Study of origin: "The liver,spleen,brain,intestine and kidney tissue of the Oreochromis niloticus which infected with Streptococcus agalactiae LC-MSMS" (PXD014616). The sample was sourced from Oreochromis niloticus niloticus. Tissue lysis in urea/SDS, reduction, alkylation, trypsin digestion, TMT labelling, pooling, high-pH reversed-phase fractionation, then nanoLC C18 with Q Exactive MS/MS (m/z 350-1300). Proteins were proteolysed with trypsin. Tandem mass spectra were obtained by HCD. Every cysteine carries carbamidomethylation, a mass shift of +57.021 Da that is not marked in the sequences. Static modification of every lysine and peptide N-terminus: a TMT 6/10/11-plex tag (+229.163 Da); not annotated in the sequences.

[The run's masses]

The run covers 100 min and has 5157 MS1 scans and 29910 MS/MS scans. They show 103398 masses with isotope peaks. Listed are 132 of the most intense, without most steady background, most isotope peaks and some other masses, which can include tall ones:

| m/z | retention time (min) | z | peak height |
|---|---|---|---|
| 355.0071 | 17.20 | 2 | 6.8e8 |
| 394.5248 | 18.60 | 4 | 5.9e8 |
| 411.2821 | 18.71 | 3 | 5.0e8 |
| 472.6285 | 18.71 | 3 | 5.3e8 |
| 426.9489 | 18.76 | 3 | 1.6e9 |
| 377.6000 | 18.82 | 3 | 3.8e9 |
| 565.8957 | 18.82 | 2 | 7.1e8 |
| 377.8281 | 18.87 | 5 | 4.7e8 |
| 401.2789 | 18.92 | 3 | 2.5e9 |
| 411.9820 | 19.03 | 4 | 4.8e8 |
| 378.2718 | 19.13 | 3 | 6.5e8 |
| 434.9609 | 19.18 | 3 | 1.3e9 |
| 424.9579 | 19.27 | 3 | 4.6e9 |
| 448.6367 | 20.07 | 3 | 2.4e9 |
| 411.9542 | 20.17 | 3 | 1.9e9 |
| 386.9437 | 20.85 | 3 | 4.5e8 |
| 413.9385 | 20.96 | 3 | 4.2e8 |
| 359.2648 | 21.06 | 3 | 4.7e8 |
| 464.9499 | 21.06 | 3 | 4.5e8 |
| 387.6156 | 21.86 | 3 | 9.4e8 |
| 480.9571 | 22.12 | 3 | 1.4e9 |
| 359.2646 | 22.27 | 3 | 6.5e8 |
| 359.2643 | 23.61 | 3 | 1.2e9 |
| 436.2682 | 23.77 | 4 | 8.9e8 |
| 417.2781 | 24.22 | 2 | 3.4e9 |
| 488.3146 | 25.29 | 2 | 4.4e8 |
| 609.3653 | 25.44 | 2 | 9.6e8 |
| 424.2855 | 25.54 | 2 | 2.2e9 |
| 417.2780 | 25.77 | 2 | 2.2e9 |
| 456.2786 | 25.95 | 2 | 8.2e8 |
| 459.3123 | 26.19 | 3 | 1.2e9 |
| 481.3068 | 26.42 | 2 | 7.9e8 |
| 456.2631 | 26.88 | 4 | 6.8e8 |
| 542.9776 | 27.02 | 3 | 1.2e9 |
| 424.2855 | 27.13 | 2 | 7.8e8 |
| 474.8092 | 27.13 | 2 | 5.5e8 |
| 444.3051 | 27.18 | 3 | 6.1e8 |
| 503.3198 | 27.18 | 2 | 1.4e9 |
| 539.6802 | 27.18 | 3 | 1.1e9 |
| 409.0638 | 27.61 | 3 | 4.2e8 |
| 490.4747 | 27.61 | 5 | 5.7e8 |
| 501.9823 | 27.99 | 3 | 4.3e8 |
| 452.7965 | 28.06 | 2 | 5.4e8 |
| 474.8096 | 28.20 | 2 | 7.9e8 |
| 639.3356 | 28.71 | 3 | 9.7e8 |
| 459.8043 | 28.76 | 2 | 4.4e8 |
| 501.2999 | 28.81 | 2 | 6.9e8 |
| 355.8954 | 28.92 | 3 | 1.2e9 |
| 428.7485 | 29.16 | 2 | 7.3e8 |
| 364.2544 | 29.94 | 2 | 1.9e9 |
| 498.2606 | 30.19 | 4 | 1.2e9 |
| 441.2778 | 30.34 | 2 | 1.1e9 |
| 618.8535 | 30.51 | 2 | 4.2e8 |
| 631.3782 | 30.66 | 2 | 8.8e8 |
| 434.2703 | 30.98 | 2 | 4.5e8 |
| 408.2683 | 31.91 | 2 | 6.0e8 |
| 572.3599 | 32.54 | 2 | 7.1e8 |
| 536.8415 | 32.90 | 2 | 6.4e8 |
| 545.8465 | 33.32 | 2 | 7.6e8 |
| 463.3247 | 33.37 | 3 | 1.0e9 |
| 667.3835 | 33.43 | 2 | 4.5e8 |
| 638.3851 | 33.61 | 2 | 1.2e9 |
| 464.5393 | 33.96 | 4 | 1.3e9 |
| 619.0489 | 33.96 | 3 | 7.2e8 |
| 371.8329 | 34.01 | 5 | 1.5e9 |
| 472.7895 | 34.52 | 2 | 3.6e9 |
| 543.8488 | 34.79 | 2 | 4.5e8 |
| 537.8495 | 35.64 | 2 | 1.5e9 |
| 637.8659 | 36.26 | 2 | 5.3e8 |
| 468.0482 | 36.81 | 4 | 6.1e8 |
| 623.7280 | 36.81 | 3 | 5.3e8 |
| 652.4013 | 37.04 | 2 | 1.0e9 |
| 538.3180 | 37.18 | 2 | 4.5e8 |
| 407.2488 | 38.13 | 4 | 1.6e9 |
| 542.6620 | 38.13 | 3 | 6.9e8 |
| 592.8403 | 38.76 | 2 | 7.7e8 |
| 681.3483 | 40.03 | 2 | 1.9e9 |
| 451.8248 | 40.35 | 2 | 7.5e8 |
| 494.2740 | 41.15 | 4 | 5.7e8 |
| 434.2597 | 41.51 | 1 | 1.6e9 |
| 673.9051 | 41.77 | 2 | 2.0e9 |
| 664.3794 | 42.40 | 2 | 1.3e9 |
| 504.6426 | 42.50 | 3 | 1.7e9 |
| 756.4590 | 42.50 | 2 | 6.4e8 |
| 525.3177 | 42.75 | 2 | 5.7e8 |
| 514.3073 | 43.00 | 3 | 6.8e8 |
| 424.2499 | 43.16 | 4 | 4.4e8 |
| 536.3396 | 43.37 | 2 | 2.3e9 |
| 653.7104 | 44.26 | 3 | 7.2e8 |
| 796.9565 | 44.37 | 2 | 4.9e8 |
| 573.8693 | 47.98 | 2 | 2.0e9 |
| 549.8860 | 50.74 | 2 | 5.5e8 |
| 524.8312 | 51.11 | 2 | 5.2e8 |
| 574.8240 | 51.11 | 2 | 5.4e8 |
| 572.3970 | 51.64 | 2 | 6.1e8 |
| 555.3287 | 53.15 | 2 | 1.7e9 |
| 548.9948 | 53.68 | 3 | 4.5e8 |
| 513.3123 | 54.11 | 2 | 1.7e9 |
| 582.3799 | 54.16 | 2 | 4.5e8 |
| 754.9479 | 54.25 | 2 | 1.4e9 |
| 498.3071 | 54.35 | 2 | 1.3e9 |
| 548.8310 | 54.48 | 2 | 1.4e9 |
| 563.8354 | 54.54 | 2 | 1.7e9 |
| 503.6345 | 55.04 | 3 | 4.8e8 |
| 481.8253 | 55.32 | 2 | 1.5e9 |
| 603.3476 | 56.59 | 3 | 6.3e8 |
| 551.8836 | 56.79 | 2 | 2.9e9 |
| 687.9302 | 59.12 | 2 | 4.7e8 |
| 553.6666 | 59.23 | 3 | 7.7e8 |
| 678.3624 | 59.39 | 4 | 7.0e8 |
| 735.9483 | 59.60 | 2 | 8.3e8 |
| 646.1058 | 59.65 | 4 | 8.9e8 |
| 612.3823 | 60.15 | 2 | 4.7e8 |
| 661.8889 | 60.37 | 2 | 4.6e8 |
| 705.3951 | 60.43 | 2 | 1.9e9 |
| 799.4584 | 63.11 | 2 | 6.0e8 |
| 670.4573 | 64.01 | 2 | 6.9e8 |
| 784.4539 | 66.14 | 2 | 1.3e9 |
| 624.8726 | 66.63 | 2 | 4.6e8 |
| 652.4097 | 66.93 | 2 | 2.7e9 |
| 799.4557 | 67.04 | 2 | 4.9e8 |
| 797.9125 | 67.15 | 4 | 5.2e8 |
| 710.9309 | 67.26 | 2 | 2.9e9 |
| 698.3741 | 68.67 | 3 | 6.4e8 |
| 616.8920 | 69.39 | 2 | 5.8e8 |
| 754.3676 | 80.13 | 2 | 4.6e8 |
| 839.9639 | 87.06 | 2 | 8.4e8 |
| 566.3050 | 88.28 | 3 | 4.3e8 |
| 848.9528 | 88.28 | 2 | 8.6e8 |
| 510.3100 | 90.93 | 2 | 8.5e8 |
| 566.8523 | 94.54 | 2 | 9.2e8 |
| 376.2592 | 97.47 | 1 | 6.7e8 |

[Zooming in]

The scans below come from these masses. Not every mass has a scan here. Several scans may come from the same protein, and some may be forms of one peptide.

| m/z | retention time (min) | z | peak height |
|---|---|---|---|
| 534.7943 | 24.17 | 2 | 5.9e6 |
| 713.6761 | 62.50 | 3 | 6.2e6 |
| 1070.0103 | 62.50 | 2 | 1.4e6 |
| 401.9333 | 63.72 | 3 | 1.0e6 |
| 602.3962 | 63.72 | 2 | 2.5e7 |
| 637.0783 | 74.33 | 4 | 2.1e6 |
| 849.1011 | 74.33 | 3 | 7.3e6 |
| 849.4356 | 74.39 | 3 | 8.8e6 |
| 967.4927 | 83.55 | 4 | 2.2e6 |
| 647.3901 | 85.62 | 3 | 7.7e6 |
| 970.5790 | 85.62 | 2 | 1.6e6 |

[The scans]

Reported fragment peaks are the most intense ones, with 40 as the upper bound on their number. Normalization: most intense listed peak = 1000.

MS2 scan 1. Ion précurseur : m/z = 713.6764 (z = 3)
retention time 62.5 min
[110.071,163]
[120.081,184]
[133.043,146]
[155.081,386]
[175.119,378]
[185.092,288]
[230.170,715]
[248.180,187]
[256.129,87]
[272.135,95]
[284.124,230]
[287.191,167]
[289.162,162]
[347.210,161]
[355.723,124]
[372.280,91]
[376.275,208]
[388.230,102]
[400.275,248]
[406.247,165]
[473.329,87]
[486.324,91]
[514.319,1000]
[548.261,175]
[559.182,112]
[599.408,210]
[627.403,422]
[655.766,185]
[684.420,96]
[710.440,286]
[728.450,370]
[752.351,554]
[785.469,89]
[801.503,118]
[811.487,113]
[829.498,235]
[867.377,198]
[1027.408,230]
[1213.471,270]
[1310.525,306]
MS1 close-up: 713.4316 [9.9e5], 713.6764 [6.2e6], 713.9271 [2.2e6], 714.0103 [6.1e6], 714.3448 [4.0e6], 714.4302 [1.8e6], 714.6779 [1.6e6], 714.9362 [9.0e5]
Fragment matches:
* 175.119 = y1 +R
* 289.162 = y2 +N
* 388.230 = y3 +V
* 548.261 = y4 +C
* 752.351 = y6 +GF
* 867.377 = y7 +D
* 1027.408 = y8 +C
* 1213.471 = y10 +GE
* 1310.525 = y11 +P
* 655.766 = y11(2+)
* 287.191 = b1 +G
* 400.275 = b2 +L
* 514.319 = b3 +N
* 627.403 = b4 +L
* 728.450 = b5 +T
* 829.498 = b6 +T
* 272.135 = y2-17
* 710.440 = b5-18
* 811.487 = b6-18
* 372.280 = a2
* 486.324 = a3
* 599.408 = a4
* 801.503 = a6
* 155.081 = PG internal
* 256.129 = TPG internal
* 284.124 = PGE internal
* 559.182 = PGECD internal
* 120.081 = immonium F
* 133.043 = immonium C(cam)
* 230.170 = cleaved tag
Peptide matches:
1. GLNLTTPGECDGFCVNR | 0.99

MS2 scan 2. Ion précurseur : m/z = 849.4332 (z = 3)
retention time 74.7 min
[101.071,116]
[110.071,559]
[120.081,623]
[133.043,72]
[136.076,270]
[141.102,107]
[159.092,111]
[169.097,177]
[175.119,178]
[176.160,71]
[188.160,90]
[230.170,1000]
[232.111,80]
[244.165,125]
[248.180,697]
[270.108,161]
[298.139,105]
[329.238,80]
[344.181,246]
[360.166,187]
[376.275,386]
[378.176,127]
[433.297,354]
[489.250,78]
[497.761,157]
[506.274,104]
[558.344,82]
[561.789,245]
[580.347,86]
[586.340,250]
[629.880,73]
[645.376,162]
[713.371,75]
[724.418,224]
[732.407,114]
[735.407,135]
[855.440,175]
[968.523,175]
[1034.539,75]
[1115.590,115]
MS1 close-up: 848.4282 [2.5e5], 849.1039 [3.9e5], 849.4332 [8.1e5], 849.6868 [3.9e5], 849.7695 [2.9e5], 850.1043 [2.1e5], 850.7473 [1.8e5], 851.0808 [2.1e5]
Fragment matches:
* 376.275 = y1 +K
* 433.297 = y2 +G
* 645.376 = y4 +PD
* 732.407 = y5 +S
* 329.238 = b1 +V
* 497.761 = b7(2+)
* 561.789 = b8(2+) +Q
* 713.371 = b11(2+) +VFG
* 489.250 = b7-17(2+)
* 270.108 = PDG internal
* 101.071 = immonium Q
* 110.071 = immonium H
* 120.081 = immonium F
* 159.092 = immonium W
* 230.170 = cleaved tag
Peptide matches:
1. VLDGHQDQVFGMAWSPDGK with an M+1 precursor | 0.90

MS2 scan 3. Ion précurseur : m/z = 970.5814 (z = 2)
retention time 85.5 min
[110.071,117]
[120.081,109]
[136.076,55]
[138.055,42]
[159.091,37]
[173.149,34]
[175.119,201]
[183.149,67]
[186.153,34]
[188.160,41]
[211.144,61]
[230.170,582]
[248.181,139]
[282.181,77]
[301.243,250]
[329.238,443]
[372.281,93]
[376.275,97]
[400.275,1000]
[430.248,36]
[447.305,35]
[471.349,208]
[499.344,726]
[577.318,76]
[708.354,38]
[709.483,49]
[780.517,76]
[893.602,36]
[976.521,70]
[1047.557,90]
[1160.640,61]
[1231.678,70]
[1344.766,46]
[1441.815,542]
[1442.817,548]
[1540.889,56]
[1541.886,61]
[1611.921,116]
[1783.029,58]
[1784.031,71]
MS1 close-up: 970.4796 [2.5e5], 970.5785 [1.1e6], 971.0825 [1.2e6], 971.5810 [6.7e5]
Fragment matches:
* 175.119 = y1 +R
* 976.521 = y9
* 1047.557 = y10 +A
* 1160.640 = y11 +I
* 1231.678 = y12 +A
* 1344.766 = y13 +L
* 1441.815 = y14 +P
* 1540.889 = y15 +V
* 1611.921 = y16 +A
* 329.238 = b1 +V
* 400.275 = b2 +A
* 499.344 = b3 +V
* 709.483 = b5 +PL
* 780.517 = b6 +A
* 893.602 = b7 +I
* 301.243 = a1
* 372.281 = a2
* 471.349 = a3
* 183.149 = PL-28 internal
* 211.144 = PL internal
* 282.181 = PLA internal
* 120.081 = immonium F
* 230.170 = cleaved tag
* 1442.817 = y14 M+1
* 1541.886 = y15 M+1
Peptide matches:
1. VAVPLAIAGGQIAVFER | 0.99

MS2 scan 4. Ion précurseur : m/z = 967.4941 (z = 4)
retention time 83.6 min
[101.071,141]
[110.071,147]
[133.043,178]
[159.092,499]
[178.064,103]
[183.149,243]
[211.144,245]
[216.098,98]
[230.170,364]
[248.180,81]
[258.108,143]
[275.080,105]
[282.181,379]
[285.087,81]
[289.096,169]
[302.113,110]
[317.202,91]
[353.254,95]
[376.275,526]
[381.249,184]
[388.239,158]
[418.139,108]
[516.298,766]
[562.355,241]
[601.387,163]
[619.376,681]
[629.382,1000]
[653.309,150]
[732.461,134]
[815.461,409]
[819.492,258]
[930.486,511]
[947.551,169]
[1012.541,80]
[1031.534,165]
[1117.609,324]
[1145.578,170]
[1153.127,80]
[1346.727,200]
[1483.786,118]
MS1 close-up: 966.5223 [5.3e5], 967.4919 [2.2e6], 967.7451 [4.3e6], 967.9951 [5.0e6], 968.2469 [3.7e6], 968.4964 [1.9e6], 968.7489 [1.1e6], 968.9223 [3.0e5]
Fragment matches:
* 376.275 = y1 +K
* 562.355 = y2 +W
* 619.376 = y3 +G
* 732.461 = y4 +L
* 819.492 = y5 +S
* 947.551 = y6 +Q
* 1346.727 = y10
* 1483.786 = y11 +H
* 1012.541 = y16(2+)
* 1117.609 = y18(2+) +PL
* 1153.127 = y19(2+) +A
* 317.202 = b1 +S
* 388.239 = b2 +A
* 516.298 = b3 +Q
* 629.382 = b4 +I
* 815.461 = b5 +W
* 930.486 = b6 +D
* 1031.534 = b7 +T
* 1145.578 = b8 +N
* 601.387 = a4
* 183.149 = PL-28 internal
* 211.144 = PL internal
* 216.098 = TN internal
* 258.108 = QE internal
* 275.080 = NC internal
* 282.181 = APL internal
* 289.096 = CQ internal
* 302.113 = WD internal
* 381.249 = PLAV internal
* 418.139 = CQE internal
* 101.071 = immonium Q
* 110.071 = immonium H
* 133.043 = immonium C(cam)
* 159.092 = immonium W
* 230.170 = cleaved tag
Peptide matches:
1. SAQIWDTNCQEAPLAVLEQHGDQVQSLGWK | 0.99

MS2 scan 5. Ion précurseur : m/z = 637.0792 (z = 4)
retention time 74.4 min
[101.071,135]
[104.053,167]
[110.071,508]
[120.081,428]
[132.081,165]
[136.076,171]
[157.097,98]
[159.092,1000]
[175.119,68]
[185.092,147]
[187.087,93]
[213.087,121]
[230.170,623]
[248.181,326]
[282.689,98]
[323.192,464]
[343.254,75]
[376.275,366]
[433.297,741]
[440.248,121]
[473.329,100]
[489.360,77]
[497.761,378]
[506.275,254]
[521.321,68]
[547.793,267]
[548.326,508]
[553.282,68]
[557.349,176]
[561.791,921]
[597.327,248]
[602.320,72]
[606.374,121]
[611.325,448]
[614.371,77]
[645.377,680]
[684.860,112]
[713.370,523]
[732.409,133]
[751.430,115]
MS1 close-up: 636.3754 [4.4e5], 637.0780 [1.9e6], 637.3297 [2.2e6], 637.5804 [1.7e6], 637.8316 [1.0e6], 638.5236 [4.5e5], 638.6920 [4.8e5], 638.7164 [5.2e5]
Fragment matches:
* 376.275 = y1 +K
* 433.297 = y2 +G
* 548.326 = y3 +D
* 645.377 = y4 +P
* 323.192 = y4(2+)
* 732.409 = y5 +S
* 557.349 = b3 +VLD
* 614.371 = b4 +G
* 751.430 = b5 +H
* 440.248 = b6(2+) +Q
* 497.761 = b7(2+) +D
* 561.791 = b8(2+) +Q
* 611.325 = b9(2+) +V
* 684.860 = b10(2+) +F
* 713.370 = b11(2+) +G
* 553.282 = b8-17(2+)
* 602.320 = b9-18(2+)
* 157.097 = SP-28 internal
* 185.092 = SP internal
* 213.087 = PD internal
* 101.071 = immonium Q
* 104.053 = immonium M
* 110.071 = immonium H
* 120.081 = immonium F
* 159.092 = immonium W
* 230.170 = cleaved tag
Peptide matches:
1. VLDGHQDQVFGMAWSPDGK | 0.99

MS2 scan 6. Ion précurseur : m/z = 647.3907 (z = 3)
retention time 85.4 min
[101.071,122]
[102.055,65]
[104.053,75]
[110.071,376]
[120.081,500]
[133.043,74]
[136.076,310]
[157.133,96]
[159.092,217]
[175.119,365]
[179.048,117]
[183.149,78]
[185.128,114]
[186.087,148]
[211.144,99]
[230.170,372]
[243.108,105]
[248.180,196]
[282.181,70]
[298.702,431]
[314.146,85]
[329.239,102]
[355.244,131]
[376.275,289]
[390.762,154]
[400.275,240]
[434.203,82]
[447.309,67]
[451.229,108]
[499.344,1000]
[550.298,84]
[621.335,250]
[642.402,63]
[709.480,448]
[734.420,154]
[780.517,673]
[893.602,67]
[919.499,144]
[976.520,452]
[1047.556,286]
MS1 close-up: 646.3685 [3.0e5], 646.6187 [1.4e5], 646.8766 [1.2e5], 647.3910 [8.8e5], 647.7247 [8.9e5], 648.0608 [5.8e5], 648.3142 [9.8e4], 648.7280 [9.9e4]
Same neutral mass as scan 3, in a different charge state and at about the same time. The peaks in common include scan 3's b2, b3, b5, b6, b7, y1, y9 and y10.
Fragment matches:
* 175.119 = y1 +R
* 451.229 = y3 +FE
* 550.298 = y4 +V
* 621.335 = y5 +A
* 734.420 = y6 +I
* 919.499 = y8 +GQ
* 976.520 = y9 +G
* 1047.556 = y10 +A
* 329.239 = b1 +V
* 400.275 = b2 +A
* 499.344 = b3 +V
* 709.480 = b5 +PL
* 780.517 = b6 +A
* 893.602 = b7 +I
* 434.203 = y3-17
* 157.133 = LA-28 internal
* 183.149 = PL-28 internal
* 185.128 = LA internal
* 186.087 = GQ internal
* 211.144 = PL internal
* 243.108 = GGQ internal
* 282.181 = PLA internal
* 314.146 = AGGQ internal
* 101.071 = immonium Q
* 102.055 = immonium E
* 120.081 = immonium F
* 230.170 = cleaved tag
Peptide matches:
1. VAVPLAIAGGQIAVFER | 0.99

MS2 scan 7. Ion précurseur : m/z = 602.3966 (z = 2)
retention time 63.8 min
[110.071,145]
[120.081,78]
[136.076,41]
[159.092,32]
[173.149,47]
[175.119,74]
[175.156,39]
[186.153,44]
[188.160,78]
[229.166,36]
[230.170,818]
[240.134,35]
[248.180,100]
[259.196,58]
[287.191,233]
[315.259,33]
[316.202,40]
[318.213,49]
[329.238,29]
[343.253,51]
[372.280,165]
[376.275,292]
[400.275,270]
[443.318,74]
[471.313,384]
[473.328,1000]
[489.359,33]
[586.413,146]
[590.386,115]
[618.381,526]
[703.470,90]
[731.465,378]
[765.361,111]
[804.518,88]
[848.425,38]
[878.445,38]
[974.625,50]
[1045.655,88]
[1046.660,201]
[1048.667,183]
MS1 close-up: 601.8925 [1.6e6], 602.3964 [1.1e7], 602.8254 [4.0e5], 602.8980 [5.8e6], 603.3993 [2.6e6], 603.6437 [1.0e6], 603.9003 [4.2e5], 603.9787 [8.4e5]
Fragment matches:
* 376.275 = y1 +K
* 473.328 = y2 +P
* 586.413 = y3 +L
* 804.518 = y5 +AF
* 287.191 = b1 +G
* 400.275 = b2 +L
* 471.313 = b3 +A
* 618.381 = b4 +F
* 731.465 = b5 +L
* 259.196 = a1
* 372.280 = a2
* 443.318 = a3
* 590.386 = a4
* 703.470 = a5
* 120.081 = immonium F
* 230.170 = cleaved tag
Peptide matches:
1. GLAFLPK | 0.98

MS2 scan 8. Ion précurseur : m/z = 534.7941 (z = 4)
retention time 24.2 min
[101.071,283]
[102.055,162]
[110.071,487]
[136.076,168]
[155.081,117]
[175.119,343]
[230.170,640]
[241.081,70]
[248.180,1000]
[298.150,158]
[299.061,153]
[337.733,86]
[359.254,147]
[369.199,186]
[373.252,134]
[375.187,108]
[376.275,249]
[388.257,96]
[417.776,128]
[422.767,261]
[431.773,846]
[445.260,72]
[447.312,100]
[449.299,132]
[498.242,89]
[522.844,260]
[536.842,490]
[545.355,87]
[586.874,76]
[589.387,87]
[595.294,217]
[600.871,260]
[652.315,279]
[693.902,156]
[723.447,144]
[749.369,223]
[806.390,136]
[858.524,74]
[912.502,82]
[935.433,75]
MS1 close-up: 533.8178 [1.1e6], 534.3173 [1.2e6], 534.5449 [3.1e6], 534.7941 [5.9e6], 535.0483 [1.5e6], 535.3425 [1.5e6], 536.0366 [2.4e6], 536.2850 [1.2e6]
Fragment matches:
* 175.119 = y1 +R
* 369.199 = y3 +GH
* 498.242 = y4 +E
* 595.294 = y5 +P
* 298.150 = y5(2+)
* 652.315 = y6 +G
* 749.369 = y7 +P
* 375.187 = y7(2+)
* 806.390 = y8 +G
* 935.433 = y9 +E
* 337.733 = b2(2+) +KS
* 388.257 = b3(2+) +T
* 431.773 = b4(2+) +S
* 536.842 = b6(2+) +PL
* 600.871 = b7(2+) +Q
* 693.902 = b9(2+) +EG
* 912.502 = b14(2+)
* 422.767 = b4-18(2+)
* 155.081 = GP internal
* 101.071 = immonium Q
* 102.055 = immonium E
* 110.071 = immonium H
* 230.170 = cleaved tag
Peptide matches:
1. KSTSPLQEGPGPEGHR with an M+1 precursor | 0.99

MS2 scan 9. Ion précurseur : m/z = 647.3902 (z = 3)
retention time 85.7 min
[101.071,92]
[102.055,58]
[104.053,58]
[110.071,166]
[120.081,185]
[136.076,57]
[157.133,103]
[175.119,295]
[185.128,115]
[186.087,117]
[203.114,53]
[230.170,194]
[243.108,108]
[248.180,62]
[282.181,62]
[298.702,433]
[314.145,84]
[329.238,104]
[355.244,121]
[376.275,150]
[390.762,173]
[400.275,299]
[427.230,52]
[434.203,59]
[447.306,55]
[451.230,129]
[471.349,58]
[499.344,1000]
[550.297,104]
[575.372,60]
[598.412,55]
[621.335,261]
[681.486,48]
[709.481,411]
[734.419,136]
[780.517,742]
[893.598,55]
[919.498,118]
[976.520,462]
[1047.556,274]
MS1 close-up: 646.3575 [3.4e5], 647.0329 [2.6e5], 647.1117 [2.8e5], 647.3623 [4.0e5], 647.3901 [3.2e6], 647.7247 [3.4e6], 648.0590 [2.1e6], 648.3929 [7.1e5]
Same neutral mass as scan 3, at another charge and at about the same time. Shared peaks include that scan's b2, b3, b5, b6, b7, y1, y9 and y10.
Fragment matches:
* 175.119 = y1 +R
* 451.230 = y3 +FE
* 550.297 = y4 +V
* 621.335 = y5 +A
* 734.419 = y6 +I
* 919.498 = y8 +GQ
* 976.520 = y9 +G
* 1047.556 = y10 +A
* 329.238 = b1 +V
* 400.275 = b2 +A
* 499.344 = b3 +V
* 709.481 = b5 +PL
* 780.517 = b6 +A
* 893.598 = b7 +I
* 434.203 = y3-17
* 471.349 = a3
* 681.486 = a5
* 157.133 = LA-28 internal
* 185.128 = LA internal
* 186.087 = GQ internal
* 243.108 = GGQ internal
* 282.181 = PLA internal
* 314.145 = AGGQ internal
* 101.071 = immonium Q
* 102.055 = immonium E
* 120.081 = immonium F
* 230.170 = cleaved tag
Peptide matches:
1. VAVPLAIAGGQIAVFER | 0.99

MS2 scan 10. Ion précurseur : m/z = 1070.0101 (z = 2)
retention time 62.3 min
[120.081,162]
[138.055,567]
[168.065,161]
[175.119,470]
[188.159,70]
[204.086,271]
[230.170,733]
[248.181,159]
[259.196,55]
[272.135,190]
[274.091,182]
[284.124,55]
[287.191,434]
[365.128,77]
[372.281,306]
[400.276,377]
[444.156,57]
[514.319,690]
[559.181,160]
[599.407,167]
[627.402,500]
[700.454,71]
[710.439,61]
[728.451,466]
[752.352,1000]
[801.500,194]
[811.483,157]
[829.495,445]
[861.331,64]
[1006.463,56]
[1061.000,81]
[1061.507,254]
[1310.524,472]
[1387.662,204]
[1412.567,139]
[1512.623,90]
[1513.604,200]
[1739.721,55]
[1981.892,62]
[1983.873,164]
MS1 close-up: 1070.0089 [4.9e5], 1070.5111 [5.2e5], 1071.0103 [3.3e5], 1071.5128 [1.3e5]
The same neutral mass as scan 1, at another charge and at about the same time. The peaks in common include scan 1's b2, b3, b4, b5, b6, y1, y6 and y11.
Fragment matches:
* 175.119 = y1 +R
* 752.352 = y6
* 1310.524 = y11
* 1512.623 = y13 +TT
* 287.191 = b1 +G
* 400.276 = b2 +L
* 514.319 = b3 +N
* 627.402 = b4 +L
* 728.451 = b5 +T
* 829.495 = b6 +T
* 1387.662 = b11
* 272.135 = y2-17
* 710.439 = b5-18
* 811.483 = b6-18
* 259.196 = a1
* 372.281 = a2
* 599.407 = a4
* 700.454 = a5
* 801.500 = a6
* 1061.000 = precursor-18(2+)
* 1061.507 = precursor-17(2+)
* 284.124 = PGE internal
* 365.128 = GFC internal
* 444.156 = PGEC internal
* 559.181 = PGECD internal
* 120.081 = immonium F
* 230.170 = cleaved tag
Peptide matches:
1. GLNLTTPGECDGFCVNR | 0.99

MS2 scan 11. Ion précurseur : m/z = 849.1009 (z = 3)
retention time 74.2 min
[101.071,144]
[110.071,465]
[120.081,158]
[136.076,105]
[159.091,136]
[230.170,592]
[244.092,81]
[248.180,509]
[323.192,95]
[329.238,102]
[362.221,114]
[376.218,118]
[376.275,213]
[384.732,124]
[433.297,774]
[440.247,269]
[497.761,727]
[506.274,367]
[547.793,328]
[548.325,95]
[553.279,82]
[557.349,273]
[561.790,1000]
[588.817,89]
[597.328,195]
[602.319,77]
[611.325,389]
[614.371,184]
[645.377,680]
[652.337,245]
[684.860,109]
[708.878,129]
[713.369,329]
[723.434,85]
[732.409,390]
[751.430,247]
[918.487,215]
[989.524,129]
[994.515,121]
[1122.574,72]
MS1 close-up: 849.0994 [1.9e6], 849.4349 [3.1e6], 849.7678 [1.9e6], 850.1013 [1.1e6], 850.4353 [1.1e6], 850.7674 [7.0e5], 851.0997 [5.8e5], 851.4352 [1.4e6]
The same neutral mass as scan 5, at another charge and at about the same time. The peaks in common include that scan's b10(2+), b11(2+), y1, y2, y3, y4, y4(2+) and y5.
Fragment matches:
* 376.275 = y1 +K
* 433.297 = y2 +G
* 548.325 = y3 +D
* 645.377 = y4 +P
* 323.192 = y4(2+)
* 732.409 = y5 +S
* 918.487 = y6 +W
* 989.524 = y7 +A
* 329.238 = b1 +V
* 557.349 = b3 +LD
* 614.371 = b4 +G
* 751.430 = b5 +H
* 376.218 = b5(2+)
* 440.247 = b6(2+) +Q
* 994.515 = b7 +D
* 497.761 = b7(2+)
* 1122.574 = b8 +Q
* 561.790 = b8(2+)
* 611.325 = b9(2+) +V
* 684.860 = b10(2+) +F
* 713.369 = b11(2+) +G
* 553.279 = b8-17(2+)
* 602.319 = b9-18(2+)
* 723.434 = a5
* 244.092 = QD internal
* 101.071 = immonium Q
* 110.071 = immonium H
* 120.081 = immonium F
* 159.091 = immonium W
* 230.170 = cleaved tag
Peptide matches:
1. VLDGHQDQVFGMAWSPDGK | 0.99

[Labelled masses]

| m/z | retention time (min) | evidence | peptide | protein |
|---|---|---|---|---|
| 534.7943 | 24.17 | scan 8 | KSTSPLQEGPGPEGHR with an M+1 precursor | CORO7 |
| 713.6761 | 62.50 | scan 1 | GLNLTTPGECDGFCVNR | CORO7 |
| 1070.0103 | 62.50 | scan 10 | GLNLTTPGECDGFCVNR | CORO7 |
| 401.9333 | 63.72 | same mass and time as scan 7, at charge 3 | GLAFLPK | CORO7 |
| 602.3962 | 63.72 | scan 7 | GLAFLPK | CORO7 |
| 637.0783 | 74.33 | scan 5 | VLDGHQDQVFGMAWSPDGK | CORO7 |
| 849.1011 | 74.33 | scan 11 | VLDGHQDQVFGMAWSPDGK | CORO7 |
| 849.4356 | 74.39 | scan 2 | VLDGHQDQVFGMAWSPDGK with an M+1 precursor | CORO7 |
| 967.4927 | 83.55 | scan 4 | SAQIWDTNCQEAPLAVLEQHGDQVQSLGWK | CORO7 |
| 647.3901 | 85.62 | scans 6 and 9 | VAVPLAIAGGQIAVFER | CORO7 |
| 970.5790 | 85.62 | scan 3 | VAVPLAIAGGQIAVFER | CORO7 |

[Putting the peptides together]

- Scans 1, 2, 3, 4, 5, 6, 7, 8, 9, 10 and 11: 6 peptides of Coronin (CORO7, I3JCE2). These scans cover residues 151-180, 496-512, 515-531, 636-654, 672-687 and 785-791 of its 930 residues.